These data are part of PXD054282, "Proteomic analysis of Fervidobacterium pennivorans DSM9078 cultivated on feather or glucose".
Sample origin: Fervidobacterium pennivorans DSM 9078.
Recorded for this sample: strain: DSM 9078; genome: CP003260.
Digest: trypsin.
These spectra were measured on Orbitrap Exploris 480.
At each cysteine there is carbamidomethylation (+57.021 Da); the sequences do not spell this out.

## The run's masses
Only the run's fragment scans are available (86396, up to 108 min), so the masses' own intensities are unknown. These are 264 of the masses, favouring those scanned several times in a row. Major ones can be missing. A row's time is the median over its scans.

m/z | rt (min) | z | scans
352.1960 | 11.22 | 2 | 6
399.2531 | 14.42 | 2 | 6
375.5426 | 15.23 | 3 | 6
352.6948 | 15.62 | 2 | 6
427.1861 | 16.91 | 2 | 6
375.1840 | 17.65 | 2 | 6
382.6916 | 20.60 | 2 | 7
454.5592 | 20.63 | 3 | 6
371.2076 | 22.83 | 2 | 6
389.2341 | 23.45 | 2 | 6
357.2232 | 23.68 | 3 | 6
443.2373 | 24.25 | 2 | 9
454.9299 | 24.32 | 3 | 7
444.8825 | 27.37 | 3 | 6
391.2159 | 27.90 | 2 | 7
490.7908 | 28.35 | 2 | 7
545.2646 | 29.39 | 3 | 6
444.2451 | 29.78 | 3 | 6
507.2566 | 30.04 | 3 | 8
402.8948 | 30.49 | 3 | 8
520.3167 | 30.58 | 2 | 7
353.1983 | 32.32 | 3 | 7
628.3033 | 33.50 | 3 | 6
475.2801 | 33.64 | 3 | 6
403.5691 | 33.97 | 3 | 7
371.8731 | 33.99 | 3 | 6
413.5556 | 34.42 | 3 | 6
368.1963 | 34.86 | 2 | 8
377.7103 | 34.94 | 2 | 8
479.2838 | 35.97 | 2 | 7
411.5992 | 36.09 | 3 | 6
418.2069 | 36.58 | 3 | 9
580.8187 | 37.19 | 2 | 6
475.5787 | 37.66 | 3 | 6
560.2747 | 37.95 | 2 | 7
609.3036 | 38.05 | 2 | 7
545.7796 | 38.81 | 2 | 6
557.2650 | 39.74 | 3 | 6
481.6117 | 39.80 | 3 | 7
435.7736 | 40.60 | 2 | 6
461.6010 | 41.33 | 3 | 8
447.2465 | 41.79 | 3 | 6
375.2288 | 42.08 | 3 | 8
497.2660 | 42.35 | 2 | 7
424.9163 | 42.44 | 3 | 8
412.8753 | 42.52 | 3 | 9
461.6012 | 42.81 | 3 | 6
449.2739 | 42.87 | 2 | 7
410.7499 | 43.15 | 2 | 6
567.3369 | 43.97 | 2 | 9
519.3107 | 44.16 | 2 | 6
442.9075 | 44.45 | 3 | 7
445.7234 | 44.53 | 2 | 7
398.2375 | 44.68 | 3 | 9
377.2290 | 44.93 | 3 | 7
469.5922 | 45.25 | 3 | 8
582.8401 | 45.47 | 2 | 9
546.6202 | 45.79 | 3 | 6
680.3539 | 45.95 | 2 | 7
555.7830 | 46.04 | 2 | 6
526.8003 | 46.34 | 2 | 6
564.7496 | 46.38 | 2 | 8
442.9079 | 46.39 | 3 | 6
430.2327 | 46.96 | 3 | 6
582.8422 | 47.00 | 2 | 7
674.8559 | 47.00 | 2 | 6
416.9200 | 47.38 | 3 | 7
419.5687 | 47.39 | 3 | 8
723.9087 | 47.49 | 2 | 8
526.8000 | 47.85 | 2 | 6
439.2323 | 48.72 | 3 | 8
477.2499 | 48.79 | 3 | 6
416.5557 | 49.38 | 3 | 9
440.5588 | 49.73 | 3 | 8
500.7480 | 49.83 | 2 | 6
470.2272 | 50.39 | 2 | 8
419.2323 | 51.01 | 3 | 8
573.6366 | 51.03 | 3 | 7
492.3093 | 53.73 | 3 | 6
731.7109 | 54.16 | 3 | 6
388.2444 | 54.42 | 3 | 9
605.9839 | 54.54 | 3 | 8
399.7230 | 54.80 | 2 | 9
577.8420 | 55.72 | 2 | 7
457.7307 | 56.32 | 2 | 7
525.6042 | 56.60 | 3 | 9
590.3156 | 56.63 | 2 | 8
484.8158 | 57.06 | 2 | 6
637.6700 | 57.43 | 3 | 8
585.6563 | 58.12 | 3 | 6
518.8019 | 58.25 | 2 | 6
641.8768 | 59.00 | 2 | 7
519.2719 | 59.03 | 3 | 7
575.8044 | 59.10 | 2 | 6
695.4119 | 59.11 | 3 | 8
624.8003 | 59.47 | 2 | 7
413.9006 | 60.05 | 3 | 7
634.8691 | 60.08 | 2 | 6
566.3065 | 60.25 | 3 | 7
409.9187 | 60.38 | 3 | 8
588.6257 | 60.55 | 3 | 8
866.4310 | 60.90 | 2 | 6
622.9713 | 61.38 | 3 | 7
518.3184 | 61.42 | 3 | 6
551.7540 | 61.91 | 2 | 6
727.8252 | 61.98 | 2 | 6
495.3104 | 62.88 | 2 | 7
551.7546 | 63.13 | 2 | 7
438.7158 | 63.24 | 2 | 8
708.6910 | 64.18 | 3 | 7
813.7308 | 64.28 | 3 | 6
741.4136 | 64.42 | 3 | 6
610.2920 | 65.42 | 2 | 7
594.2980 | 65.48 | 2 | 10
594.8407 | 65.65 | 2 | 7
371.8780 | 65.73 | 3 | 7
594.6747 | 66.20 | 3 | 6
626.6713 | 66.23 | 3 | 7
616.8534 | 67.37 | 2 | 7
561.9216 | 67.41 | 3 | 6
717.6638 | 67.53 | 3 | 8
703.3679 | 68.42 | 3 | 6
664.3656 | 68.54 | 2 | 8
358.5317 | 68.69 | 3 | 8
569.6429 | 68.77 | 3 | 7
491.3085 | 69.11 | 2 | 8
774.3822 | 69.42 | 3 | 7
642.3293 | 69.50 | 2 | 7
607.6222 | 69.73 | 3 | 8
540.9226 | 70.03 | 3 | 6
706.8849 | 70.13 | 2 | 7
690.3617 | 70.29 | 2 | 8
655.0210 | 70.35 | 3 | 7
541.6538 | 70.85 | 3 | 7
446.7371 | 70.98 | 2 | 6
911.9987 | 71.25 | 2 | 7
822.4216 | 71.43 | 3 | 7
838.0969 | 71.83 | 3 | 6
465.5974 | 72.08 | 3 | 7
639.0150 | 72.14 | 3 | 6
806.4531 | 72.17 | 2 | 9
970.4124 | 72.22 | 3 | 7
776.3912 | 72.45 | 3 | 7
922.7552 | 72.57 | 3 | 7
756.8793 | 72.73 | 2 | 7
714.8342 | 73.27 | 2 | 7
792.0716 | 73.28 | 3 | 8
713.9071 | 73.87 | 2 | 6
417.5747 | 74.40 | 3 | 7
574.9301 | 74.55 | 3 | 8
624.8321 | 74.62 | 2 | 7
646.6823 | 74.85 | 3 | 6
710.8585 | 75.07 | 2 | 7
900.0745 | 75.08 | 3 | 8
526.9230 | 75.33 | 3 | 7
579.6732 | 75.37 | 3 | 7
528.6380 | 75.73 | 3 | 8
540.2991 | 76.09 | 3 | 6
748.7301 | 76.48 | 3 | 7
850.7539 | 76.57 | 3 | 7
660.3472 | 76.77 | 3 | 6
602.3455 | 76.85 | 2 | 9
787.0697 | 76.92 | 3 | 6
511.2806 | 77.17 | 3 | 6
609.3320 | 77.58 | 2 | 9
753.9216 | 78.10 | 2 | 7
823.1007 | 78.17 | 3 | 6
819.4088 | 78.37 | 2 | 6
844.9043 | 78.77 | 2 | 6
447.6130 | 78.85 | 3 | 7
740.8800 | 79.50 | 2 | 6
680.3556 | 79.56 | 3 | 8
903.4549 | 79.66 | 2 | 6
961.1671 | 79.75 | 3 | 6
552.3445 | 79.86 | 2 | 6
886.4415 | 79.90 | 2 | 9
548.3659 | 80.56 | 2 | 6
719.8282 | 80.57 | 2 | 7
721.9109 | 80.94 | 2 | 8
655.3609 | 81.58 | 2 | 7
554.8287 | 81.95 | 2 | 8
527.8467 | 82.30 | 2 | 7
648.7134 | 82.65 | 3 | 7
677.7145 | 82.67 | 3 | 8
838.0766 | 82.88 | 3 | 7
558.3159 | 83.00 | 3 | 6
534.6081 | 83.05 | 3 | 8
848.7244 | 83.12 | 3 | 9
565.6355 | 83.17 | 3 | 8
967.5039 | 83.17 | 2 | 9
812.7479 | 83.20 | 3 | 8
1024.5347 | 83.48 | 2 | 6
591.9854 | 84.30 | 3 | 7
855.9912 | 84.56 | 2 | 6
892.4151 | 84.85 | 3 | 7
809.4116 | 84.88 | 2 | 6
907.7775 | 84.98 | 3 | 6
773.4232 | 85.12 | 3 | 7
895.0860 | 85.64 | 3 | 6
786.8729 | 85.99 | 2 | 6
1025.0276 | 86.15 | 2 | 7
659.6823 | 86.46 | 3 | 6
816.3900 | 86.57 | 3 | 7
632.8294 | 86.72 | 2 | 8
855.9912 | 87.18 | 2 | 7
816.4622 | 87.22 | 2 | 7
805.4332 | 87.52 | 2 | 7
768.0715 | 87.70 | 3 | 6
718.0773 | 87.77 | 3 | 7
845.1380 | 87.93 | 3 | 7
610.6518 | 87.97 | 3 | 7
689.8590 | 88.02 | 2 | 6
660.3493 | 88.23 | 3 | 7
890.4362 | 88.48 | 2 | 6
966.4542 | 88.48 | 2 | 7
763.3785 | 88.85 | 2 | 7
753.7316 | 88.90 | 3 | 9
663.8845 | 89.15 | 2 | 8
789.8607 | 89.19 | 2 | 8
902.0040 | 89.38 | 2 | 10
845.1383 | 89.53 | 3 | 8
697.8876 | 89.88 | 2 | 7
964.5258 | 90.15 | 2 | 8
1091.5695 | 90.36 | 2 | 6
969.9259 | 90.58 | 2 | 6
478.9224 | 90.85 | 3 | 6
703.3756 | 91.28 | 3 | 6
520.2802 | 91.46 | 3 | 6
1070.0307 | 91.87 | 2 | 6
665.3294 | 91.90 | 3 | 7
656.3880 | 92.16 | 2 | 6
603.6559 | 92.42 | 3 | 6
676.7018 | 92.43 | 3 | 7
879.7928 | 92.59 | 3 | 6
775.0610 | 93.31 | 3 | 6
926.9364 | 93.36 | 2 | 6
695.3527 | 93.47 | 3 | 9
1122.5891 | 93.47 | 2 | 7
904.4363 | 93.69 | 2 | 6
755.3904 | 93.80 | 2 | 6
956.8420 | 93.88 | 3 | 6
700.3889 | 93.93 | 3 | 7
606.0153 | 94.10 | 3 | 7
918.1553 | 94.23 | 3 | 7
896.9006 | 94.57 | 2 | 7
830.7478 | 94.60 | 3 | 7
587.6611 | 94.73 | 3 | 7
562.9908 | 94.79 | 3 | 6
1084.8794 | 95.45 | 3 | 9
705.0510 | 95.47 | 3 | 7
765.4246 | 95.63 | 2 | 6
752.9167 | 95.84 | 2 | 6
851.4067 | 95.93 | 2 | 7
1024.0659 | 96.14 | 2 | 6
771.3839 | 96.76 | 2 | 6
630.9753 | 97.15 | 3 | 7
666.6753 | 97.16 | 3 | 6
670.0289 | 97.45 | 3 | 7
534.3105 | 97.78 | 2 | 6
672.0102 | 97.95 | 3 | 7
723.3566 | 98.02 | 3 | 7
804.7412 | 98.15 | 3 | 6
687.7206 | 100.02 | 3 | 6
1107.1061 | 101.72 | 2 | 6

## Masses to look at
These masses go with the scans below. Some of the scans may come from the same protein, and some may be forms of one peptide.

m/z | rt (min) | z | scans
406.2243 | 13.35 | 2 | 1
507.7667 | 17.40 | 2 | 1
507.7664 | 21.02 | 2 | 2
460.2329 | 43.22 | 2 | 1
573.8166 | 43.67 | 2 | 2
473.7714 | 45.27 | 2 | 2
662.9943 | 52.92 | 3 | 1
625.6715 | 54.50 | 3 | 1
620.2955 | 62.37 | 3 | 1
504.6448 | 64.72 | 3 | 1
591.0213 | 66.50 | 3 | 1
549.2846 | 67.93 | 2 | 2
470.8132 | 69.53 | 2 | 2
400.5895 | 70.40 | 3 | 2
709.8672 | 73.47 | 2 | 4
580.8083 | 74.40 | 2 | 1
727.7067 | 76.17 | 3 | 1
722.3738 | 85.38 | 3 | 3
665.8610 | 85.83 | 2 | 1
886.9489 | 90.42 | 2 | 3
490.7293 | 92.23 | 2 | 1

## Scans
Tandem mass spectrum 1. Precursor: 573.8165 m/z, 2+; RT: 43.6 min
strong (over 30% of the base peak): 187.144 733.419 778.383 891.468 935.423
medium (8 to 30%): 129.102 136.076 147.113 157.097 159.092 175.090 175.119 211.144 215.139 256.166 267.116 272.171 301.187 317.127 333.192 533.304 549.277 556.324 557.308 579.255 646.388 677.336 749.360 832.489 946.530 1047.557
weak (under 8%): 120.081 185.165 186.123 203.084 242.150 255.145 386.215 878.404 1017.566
Annotated peaks: 175.12 is y(1) +R | 272.17 is y(2) +P | 386.22 is y(3) +N | 549.28 is y(4) +Y | 677.34 is y(5) +Q | 778.38 is y(6) +T | 891.47 is y(7) +L | 1047.56 is y(9) +GV | 157.10 is b(2) +VG | 256.17 is b(3) +V | 255.15 is y(2)-NH3 | 129.10 is a(2) | 136.08 is imm Y
Best hit: VGVLTQYNPR (0.99)

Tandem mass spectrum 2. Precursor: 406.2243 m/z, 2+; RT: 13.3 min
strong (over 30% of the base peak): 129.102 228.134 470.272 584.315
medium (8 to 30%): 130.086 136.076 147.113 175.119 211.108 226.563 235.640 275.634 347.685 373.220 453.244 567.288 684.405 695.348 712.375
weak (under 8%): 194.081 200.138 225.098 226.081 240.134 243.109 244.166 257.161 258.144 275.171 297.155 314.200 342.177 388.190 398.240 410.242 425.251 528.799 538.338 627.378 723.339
Annotated peaks: 175.12 is y(1) +R | 373.22 is y(3) +PT | 470.27 is y(4) +P | 235.64 is y(4)++ | 584.32 is y(5) +N | 712.38 is y(6) +Q | 228.13 is b(2) +VQ | 342.18 is b(3) +N | 453.24 is y(4)-NH3 | 567.29 is y(5)-NH3 | 695.35 is y(6)-NH3 | 347.69 is y(6)-H2O++ | 211.11 is b(2)-NH3 | 200.14 is a(2) | 243.11 is QN internal
Best hit: VQNPPTR (0.99)
Likely also present: KGPAAIQK (2+), giving 147.11 is y(1) | 275.17 is y(2) | 425.25 is b(5) | 538.34 is b(6) | 627.38 is y(6) | 684.41 is y(7)

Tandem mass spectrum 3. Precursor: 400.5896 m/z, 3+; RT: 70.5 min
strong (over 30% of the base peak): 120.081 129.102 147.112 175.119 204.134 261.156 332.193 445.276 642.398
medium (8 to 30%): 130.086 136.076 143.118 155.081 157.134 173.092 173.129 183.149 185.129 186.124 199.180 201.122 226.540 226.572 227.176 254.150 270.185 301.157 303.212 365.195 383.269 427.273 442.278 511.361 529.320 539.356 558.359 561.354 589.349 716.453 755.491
Annotated peaks: 147.11 is y(1) +K | 204.13 is y(2) +G | 261.16 is y(3) +G | 332.19 is y(4) +A | 445.28 is y(5) +L | 558.36 is y(6) +I | 529.32 is b(5) | 642.40 is b(6) +L | 755.49 is b(7) +I | 129.10 is y(1)-H2O | 130.09 is y(1)-NH3 | 186.12 is y(2)-H2O | 157.13 is LA-CO internal | 185.13 is LA internal | 199.18 is LI-CO internal | 227.18 is LI internal
Best hit: MKVLGLILAGGK (0.99)

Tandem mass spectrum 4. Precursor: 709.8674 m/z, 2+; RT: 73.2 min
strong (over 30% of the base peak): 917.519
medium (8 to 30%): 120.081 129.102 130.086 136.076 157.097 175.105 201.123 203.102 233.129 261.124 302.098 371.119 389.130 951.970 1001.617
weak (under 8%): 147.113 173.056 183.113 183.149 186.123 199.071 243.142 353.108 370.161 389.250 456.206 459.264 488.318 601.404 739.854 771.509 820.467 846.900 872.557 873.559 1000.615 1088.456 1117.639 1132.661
Annotated peaks: none made
Best hit: unassigned

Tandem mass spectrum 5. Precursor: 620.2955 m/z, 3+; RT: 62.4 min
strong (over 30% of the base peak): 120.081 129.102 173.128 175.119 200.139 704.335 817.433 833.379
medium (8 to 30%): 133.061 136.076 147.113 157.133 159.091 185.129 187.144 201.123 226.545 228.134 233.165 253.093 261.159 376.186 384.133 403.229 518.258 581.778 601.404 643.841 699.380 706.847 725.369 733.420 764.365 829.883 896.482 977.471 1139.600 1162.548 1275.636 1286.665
Annotated peaks: 175.12 is y(1) +R | 403.23 is y(3) +LD | 518.26 is y(4) +D | 704.34 is y(5) +W | 833.38 is y(6) +E | 1162.55 is y(10) | 581.78 is y(10)++ | 1275.64 is y(11) +L | 706.85 is y(12)++ +H | 764.37 is y(13)++ +D | 829.88 is y(14)++ +M | 201.12 is b(2) +SL | 173.13 is a(2) | 384.13 is MDH internal | 159.09 is imm W
Best hit: SLMDHLGSGKEWDLDR (0.99)
Likely also present: NIAIYFDKYSEITKR (3+), giving 228.13 is b(2) | 733.42 is y(6) | 896.48 is y(7) | 1139.60 is y(9) | 1286.67 is y(10)

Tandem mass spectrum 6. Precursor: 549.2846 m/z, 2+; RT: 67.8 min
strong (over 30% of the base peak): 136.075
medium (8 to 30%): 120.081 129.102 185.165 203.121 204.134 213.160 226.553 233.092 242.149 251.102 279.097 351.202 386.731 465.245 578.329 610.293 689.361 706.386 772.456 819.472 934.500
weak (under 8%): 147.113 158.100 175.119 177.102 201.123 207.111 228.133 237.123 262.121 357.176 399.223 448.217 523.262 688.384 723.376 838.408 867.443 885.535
Annotated peaks: 147.11 is y(1) +K | 204.13 is y(2) +G | 351.20 is y(3) +F | 465.25 is y(4) +N | 578.33 is y(5) +L | 706.39 is y(6) +Q | 819.47 is y(7) +I | 934.50 is y(8) +D | 279.10 is b(2) +YD | 129.10 is y(1)-H2O | 448.22 is y(4)-NH3 | 689.36 is y(6)-NH3 | 251.10 is a(2) | 228.13 is LN internal | 242.15 is IQ internal | 262.12 is NF internal | 357.18 is DIQ internal | 120.08 is imm F | 136.08 is imm Y
Best hit: YDIQLNFGK (0.99)

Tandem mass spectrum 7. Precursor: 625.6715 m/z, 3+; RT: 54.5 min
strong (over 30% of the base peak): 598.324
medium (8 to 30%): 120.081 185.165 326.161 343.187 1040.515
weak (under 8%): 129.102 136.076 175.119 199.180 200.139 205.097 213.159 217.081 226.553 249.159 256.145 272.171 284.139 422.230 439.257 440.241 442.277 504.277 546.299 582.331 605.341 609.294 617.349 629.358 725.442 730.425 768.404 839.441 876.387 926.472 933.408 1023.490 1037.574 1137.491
Annotated peaks: 504.28 is y(5) | 629.36 is b(6) | 129.10 is y(1)-H2O
Best hit: KVSNSIIADGCIISGNVK (0.60)

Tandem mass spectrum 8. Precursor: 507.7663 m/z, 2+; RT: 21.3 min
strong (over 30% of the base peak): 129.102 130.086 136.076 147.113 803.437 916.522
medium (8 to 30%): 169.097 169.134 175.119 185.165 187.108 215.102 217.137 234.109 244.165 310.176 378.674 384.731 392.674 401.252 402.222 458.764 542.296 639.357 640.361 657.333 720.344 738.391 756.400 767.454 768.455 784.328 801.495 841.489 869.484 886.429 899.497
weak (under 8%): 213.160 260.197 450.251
Annotated peaks: 147.11 is y(1) +K | 310.18 is y(2) +Y | 886.43 is y(7) | 542.30 is b(5) | 129.10 is y(1)-H2O | 130.09 is y(1)-NH3 | 169.10 is b(2)-NH3 | 136.08 is imm Y
Best hit: KGINEYYK (0.99)
Likely also present: VDGNRITIK (2+), giving 215.10 is b(2) | 260.20 is y(2) | 756.40 is b(7) | 801.50 is y(7) | 869.48 is b(8) | 916.52 is y(8)

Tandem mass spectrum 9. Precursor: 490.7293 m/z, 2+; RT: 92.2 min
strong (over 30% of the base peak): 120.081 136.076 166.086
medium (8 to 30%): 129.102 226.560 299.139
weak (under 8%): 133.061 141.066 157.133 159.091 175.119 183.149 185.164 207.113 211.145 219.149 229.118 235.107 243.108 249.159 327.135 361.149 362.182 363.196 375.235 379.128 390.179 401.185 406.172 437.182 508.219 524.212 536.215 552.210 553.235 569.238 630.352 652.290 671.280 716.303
Annotated peaks: 166.09 is y(1) +F | 327.14 is b(2) +YY | 569.24 is b(5) +AGN | 716.30 is b(6) +F | 437.18 is b(4)-H2O | 552.21 is b(5)-NH3 | 299.14 is a(2) | 207.11 is YA-CO internal | 235.11 is YA internal | 243.11 is AGN internal | 390.18 is AGNF internal | 406.17 is YAGN internal | 120.08 is imm F | 136.08 is imm Y
Best hit: YYAGNFVF (0.95)

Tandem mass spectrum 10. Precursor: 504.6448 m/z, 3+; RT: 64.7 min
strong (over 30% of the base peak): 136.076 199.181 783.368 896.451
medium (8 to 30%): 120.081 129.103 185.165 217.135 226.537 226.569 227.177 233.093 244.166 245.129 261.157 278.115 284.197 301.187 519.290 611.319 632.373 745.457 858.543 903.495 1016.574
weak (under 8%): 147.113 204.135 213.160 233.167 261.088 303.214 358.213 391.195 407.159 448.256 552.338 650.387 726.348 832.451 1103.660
Annotated peaks: 147.11 is y(1) +K | 204.14 is y(2) +G | 832.45 is y(9) | 903.50 is y(10) +A | 1016.57 is y(11) +L | 650.39 is y(14)++ +GLI | 213.16 is b(2) +VL | 129.10 is y(1)-H2O | 185.17 is a(2)
Best hit: VLGLILAGGKSDALGK (0.90)
Likely also present: LLGDYFGPK (2+), giving 227.18 is b(2) | 244.17 is y(2) | 284.20 is b(3) | 301.19 is y(3) | 448.26 is y(4) | 611.32 is y(5) | 726.35 is y(6) | 783.37 is y(7) | 896.45 is y(8)

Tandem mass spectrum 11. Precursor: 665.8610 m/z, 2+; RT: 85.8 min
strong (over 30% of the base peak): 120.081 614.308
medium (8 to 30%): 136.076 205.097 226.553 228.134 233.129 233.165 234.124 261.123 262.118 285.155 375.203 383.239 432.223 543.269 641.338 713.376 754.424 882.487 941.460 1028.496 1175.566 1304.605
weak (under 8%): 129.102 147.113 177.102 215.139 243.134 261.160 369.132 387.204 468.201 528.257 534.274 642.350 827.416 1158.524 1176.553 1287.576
Annotated peaks: 528.26 is b(5) | 641.34 is b(6) +I | 754.42 is b(7) +L | 882.49 is b(8) +Q | 136.08 is imm Y
Best hit: HGGLYILQPYIG (0.80)

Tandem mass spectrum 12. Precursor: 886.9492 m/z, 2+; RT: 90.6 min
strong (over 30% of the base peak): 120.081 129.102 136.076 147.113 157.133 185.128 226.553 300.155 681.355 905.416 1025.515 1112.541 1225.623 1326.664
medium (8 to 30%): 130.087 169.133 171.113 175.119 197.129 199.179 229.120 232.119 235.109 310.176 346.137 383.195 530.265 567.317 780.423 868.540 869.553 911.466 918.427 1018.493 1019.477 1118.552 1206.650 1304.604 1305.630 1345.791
Annotated peaks: 147.11 is y(1) +K | 310.18 is y(2) +Y | 567.32 is y(5) +SGI | 681.36 is y(6) +N | 780.42 is y(7) +V | 911.47 is y(8) +M | 1025.52 is y(9) +N | 1112.54 is y(10) +S | 1225.62 is y(11) +L | 1326.66 is y(12) +T | 185.13 is b(2) +AI | 300.16 is b(3) +D | 129.10 is y(1)-H2O | 130.09 is y(1)-NH3 | 530.27 is b(5)-H2O | 157.13 is a(2) | 171.11 is GI internal | 229.12 is ID internal | 120.08 is imm F | 136.08 is imm Y
Best hit: AIDFTLSNMVNSGIYK (0.99)

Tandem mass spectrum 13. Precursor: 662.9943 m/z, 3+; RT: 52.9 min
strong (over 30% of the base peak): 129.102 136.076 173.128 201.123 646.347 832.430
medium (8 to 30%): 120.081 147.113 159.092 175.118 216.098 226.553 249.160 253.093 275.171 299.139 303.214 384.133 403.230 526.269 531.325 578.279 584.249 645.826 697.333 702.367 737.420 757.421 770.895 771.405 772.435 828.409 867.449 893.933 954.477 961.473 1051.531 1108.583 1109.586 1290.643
Compared with scan 5, the neutral mass is about 128.10 Da heavier. The peaks in common include scan 5's b(2). Shifted by that mass: scan 5's y(1) to 303.21 (y(2) here), y(3) to 531.33 (y(4) here), y(4) to 646.35 (y(5) here), y(5) to 832.43 (y(6) here), y(6) to 961.47 (y(7) here).
Annotated peaks: 147.11 is y(1) +K | 303.21 is y(2) +R | 531.33 is y(4) +LD | 646.35 is y(5) +D | 832.43 is y(6) +W | 961.47 is y(7) +E | 1290.64 is y(11) | 645.83 is y(11)++ | 702.37 is y(12)++ +L | 770.90 is y(13)++ +H | 828.41 is y(14)++ +D | 893.93 is y(15)++ +M | 201.12 is b(2) +SL | 584.25 is b(5) +MDH | 697.33 is b(6) +L | 578.28 is b(11)++ | 129.10 is y(1)-H2O | 173.13 is a(2) | 253.09 is DH internal | 384.13 is MDH internal | 159.09 is imm W
Best hit: SLMDHLGSGKEWDLDRK (0.99)

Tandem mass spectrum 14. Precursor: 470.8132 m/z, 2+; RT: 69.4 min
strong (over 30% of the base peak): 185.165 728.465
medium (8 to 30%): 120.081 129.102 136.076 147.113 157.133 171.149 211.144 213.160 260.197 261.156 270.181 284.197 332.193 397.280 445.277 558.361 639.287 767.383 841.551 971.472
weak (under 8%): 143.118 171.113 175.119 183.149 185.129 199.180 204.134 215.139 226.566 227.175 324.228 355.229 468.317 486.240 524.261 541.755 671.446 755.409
Against scan 3, the neutral mass is about 259.14 Da lighter. The peaks in common include scan 3's y(1), y(2), y(3), y(4), y(5) and y(6). Moved by the same mass: scan 3's b(5) to 270.18 (b(3) here).
Annotated peaks: 147.11 is y(1) +K | 204.13 is y(2) +G | 261.16 is y(3) +G | 332.19 is y(4) +A | 445.28 is y(5) +L | 558.36 is y(6) +I | 671.45 is y(7) +L | 728.47 is y(8) +G | 841.55 is y(9) +L | 213.16 is b(2) +VL | 270.18 is b(3) +G | 129.10 is y(1)-H2O | 185.17 is a(2) | 143.12 is LG-CO internal | 157.13 is LA-CO internal | 171.11 is LG internal | 185.13 is LA internal | 199.18 is LI-CO internal | 227.18 is LI internal | 284.20 is LGL internal | 397.28 is LGLI internal
Best hit: VLGLILAGGK (0.99)
Likely also present: VVLEGFKDYWR (3+), giving 175.12 is y(1) | 524.26 is y(3) | 639.29 is y(4) | 767.38 is y(5) | 971.47 is y(7)

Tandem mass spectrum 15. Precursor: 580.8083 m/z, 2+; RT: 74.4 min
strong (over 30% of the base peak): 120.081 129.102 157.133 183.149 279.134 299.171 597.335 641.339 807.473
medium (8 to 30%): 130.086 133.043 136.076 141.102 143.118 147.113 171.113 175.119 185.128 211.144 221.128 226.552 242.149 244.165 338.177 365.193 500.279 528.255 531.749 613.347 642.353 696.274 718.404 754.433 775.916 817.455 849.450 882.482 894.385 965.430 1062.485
Annotated peaks: 279.13 is y(2) +PY | 365.19 is b(4) | 528.26 is b(5) +Y | 641.34 is b(6) +I | 882.48 is b(8) +LQ | 613.35 is a(6) | 136.08 is imm Y
Best hit: HGGLYILQPY (0.99)

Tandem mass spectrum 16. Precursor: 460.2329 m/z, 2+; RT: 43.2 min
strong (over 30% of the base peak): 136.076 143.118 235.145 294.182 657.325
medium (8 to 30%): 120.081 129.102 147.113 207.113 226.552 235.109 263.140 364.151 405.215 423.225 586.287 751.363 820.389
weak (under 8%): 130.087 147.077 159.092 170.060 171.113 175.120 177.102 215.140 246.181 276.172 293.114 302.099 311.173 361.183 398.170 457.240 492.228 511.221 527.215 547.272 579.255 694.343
Annotated peaks: 147.11 is y(1) +K | 294.18 is y(2) +F | 423.23 is y(3) +E | 586.29 is y(4) +Y | 657.33 is y(5) +A | 820.39 is y(6) +Y | 263.14 is b(2) +VY | 129.10 is y(1)-H2O | 130.09 is y(1)-NH3 | 276.17 is y(2)-H2O | 405.22 is y(3)-H2O | 235.15 is a(2) | 207.11 is YA-CO internal | 235.11 is YA internal | 293.11 is YE internal | 364.15 is AYE internal | 398.17 is YAY internal | 511.22 is AYEF internal | 527.22 is YAYE internal | 120.08 is imm F | 136.08 is imm Y
Best hit: VYAYEFK (0.99)

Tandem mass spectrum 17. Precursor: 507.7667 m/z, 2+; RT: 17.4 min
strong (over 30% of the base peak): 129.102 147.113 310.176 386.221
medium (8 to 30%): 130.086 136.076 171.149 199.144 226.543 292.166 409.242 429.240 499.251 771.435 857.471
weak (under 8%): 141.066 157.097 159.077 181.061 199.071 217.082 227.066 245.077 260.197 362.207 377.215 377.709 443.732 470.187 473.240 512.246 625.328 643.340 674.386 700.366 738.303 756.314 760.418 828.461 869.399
Annotated peaks: 147.11 is y(1) +K | 310.18 is y(2) +Y | 473.24 is y(3) +Y | 129.10 is y(1)-H2O | 130.09 is y(1)-NH3 | 292.17 is y(2)-H2O | 869.40 is y(7)-NH3 | 499.25 is prec-NH3++ | 136.08 is imm Y
Best hit: KGINEYYK (0.90)

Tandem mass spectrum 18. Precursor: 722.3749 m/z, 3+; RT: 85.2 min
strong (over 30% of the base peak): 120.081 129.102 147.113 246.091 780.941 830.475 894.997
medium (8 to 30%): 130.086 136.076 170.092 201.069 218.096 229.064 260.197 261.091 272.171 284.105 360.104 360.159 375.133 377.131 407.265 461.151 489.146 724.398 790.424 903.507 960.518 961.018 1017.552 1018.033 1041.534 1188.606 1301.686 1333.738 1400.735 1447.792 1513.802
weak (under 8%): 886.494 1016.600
Annotated peaks: 147.11 is y(1) +K | 260.20 is y(2) +I | 407.27 is y(3) +F | 1333.74 is y(11) | 1447.79 is y(12) +N | 724.40 is y(12)++ | 780.94 is y(13)++ +L | 830.48 is y(14)++ +V | 895.00 is y(15)++ +E | 960.52 is y(16)++ +M | 246.09 is b(2) +MN | 377.13 is b(3) +M | 129.10 is y(1)-H2O | 130.09 is y(1)-NH3 | 229.06 is b(2)-NH3 | 360.10 is b(3)-NH3 | 489.15 is b(4)-NH3 | 218.10 is a(2) | 261.09 is ME internal | 360.16 is MEV internal | 375.13 is NME internal | 120.08 is imm F | 961.02 is y(16)++ M+1
Best hit: MNMEVLNSQALREELFIK (0.99)

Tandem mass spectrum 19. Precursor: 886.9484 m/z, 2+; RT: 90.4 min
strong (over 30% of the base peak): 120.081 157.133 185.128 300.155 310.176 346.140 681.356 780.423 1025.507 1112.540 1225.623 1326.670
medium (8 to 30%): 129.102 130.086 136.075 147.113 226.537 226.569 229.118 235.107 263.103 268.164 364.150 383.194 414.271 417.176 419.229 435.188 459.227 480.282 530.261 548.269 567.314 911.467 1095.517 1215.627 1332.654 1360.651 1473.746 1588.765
The same precursor as scan 12 and at about the same time. Shared peaks include that scan's y(5), y(6), y(7), y(8), y(9), y(10), y(11) and y(12).
Annotated peaks: 147.11 is y(1) +K | 310.18 is y(2) +Y | 480.28 is y(4) +GI | 567.31 is y(5) +S | 681.36 is y(6) +N | 780.42 is y(7) +V | 911.47 is y(8) +M | 1025.51 is y(9) +N | 1112.54 is y(10) +S | 1225.62 is y(11) +L | 1326.67 is y(12) +T | 1473.75 is y(13) +F | 1588.77 is y(14) +D | 185.13 is b(2) +AI | 300.16 is b(3) +D | 548.27 is b(5) +FT | 129.10 is y(1)-H2O | 130.09 is y(1)-NH3 | 1095.52 is y(10)-NH3 | 530.26 is b(5)-H2O | 157.13 is a(2) | 229.12 is ID internal | 235.11 is DF-CO internal | 263.10 is DF internal | 346.14 is DFT-H2O internal | 364.15 is DFT internal | 120.08 is imm F | 136.08 is imm Y
Best hit: AIDFTLSNMVNSGIYK (0.99)

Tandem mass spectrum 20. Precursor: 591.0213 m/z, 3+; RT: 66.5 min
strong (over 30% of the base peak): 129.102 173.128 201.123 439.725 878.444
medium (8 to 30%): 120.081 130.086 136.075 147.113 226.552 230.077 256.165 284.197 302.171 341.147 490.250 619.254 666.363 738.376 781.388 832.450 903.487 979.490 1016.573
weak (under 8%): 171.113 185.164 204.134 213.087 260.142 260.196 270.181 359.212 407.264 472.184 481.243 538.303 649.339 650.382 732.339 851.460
Compared with scan 10, the neutral mass is about 259.13 Da heavier. The peaks in common include that scan's y(1), y(2), y(9), y(10), y(11) and y(14)++.
Annotated peaks: 147.11 is y(1) +K | 204.13 is y(2) +G | 832.45 is y(9) | 903.49 is y(10) +A | 1016.57 is y(11) +L | 650.38 is y(14)++ +GLI | 260.14 is b(2) +MK | 359.21 is b(3) +V | 129.10 is y(1)-H2O | 130.09 is y(1)-NH3
Best hit: MKVLGLILAGGKSDALGK (0.90)
Likely also present: SLTPDQMFIK (2+), giving 201.12 is b(2) | 260.20 is y(2) | 302.17 is b(3) | 407.26 is y(3) | 538.30 is y(4) | 666.36 is y(5) | 781.39 is y(6) | 878.44 is y(7) | 979.49 is y(8)

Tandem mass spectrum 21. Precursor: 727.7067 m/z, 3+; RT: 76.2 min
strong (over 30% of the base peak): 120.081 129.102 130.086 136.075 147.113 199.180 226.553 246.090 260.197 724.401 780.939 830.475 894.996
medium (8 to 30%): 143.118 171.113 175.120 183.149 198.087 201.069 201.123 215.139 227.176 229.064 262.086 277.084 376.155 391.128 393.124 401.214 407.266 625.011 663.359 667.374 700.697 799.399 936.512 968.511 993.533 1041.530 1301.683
Relative to scan 18, this peptide measures about 16.00 Da heavier. The peaks in common include scan 18's b(2), y(1), y(2), y(3), y(12)++, y(13)++, y(14)++ and y(15)++. Shifted by that mass, divided by the ion's charge: that scan's b(3) to 393.12, y(16)++ to 968.51.
Annotated peaks: 147.11 is y(1) +K | 260.20 is y(2) +I | 407.27 is y(3) +F | 667.37 is y(11)++ | 724.40 is y(12)++ +N | 780.94 is y(13)++ +L | 830.48 is y(14)++ +V | 895.00 is y(15)++ +E | 968.51 is y(16)++ +M(+15.99) | 246.09 is b(2) +MN | 393.12 is b(3) +M(+15.99) | 129.10 is y(1)-H2O | 130.09 is y(1)-NH3 | 936.51 is y(16)-CH4SO++ | 229.06 is b(2)-NH3 | 262.09 is NM(+15.99) internal | 277.08 is M(+15.99)E internal | 376.16 is M(+15.99)EV internal | 391.13 is NM(+15.99)E internal | 120.08 is imm F
Best hit: MNM(+15.99)EVLNSQALREELFIK (0.99)

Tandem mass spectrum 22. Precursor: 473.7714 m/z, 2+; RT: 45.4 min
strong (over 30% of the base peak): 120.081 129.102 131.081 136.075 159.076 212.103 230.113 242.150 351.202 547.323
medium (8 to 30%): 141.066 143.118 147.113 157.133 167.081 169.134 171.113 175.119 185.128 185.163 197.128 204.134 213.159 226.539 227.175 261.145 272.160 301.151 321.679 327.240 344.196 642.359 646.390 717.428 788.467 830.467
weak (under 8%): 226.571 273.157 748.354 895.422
Annotated peaks: 147.11 is y(1) +K | 204.13 is y(2) +G | 351.20 is y(3) +F | 547.32 is y(5) +PV | 646.39 is y(6) +V | 717.43 is y(7) +A | 788.47 is y(8) +A | 159.08 is b(2) +AS | 230.11 is b(3) +A | 301.15 is b(4) +A | 129.10 is y(1)-H2O | 141.07 is b(2)-H2O | 212.10 is b(3)-H2O | 131.08 is a(2) | 273.16 is a(4) | 143.12 is AV-CO internal | 169.13 is VP-CO internal | 171.11 is AV internal | 197.13 is VP internal | 242.15 is AAV internal | 344.20 is PVF internal | 120.08 is imm F
Best hit: ASAAVPVFGK (0.99)

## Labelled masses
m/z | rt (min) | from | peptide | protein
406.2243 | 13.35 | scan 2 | VQNPPTR | Glucose-1-phosphate adenylyltransferase, GlgD subunit (H9U9N3)
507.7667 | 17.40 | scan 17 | KGINEYYK | Glucose-1-phosphate adenylyltransferase, GlgD subunit (H9U9N3)
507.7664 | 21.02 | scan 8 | KGINEYYK | Glucose-1-phosphate adenylyltransferase, GlgD subunit (H9U9N3)
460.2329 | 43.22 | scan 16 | VYAYEFK | Glucose-1-phosphate adenylyltransferase, GlgD subunit (H9U9N3)
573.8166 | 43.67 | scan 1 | VGVLTQYNPR | Glucose-1-phosphate adenylyltransferase, GlgD subunit (H9U9N3)
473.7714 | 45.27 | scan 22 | ASAAVPVFGK | Glucose-1-phosphate adenylyltransferase, GlgD subunit (H9U9N3)
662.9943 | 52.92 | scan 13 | SLMDHLGSGKEWDLDRK | Glucose-1-phosphate adenylyltransferase, GlgD subunit (H9U9N3)
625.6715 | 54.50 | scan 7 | KVSNSIIADGCIISGNVK (uncertain) | Glucose-1-phosphate adenylyltransferase, GlgD subunit (H9U9N3), if the peptide is right
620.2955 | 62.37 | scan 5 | SLMDHLGSGKEWDLDR | Glucose-1-phosphate adenylyltransferase, GlgD subunit (H9U9N3)
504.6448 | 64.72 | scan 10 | VLGLILAGGKSDALGK | Glucose-1-phosphate adenylyltransferase, GlgD subunit (H9U9N3)
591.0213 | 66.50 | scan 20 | MKVLGLILAGGKSDALGK | Glucose-1-phosphate adenylyltransferase, GlgD subunit (H9U9N3)
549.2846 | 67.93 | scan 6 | YDIQLNFGK | Uncharacterized protein (H9UC33)
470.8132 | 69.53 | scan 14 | VLGLILAGGK | Glucose-1-phosphate adenylyltransferase, GlgD subunit (H9U9N3)
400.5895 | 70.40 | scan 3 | MKVLGLILAGGK | Glucose-1-phosphate adenylyltransferase, GlgD subunit (H9U9N3)
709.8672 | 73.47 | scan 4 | unlabelled | -
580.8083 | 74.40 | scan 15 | HGGLYILQPY | Glucose-1-phosphate adenylyltransferase, GlgD subunit (H9U9N3)
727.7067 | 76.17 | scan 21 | MNM(+15.99)EVLNSQALREELFIK | Glucose-1-phosphate adenylyltransferase, GlgD subunit (H9U9N3)
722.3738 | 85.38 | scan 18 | MNMEVLNSQALREELFIK | Glucose-1-phosphate adenylyltransferase, GlgD subunit (H9U9N3)
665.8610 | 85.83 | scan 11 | HGGLYILQPYIG (uncertain) | Glucose-1-phosphate adenylyltransferase, GlgD subunit (H9U9N3), if the peptide is right
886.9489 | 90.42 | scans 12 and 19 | AIDFTLSNMVNSGIYK | Glucose-1-phosphate adenylyltransferase, GlgD subunit (H9U9N3)
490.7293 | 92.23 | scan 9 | YYAGNFVF | Uncharacterized protein (H9UC33)

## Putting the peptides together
- Scans 1, 2, 3, 5, 8, 10, 12, 13, 14, 15, 16, 17, 18, 19, 20, 21 and 22: 14 peptides of Glucose-1-phosphate adenylyltransferase, GlgD subunit (Ferpe_0064, H9U9N3). These scans cover residues 1-18, 24-33, 36-88, 180-186, 229-235 and 243-268 of its 371 residues. Scans 7 and 11 may belong here too.
- Scans 6 and 9: 2 peptides of Uncharacterized protein (Ferpe_0966, H9UC33). These scans cover residues 78-86 and 117-124 of its 150 residues.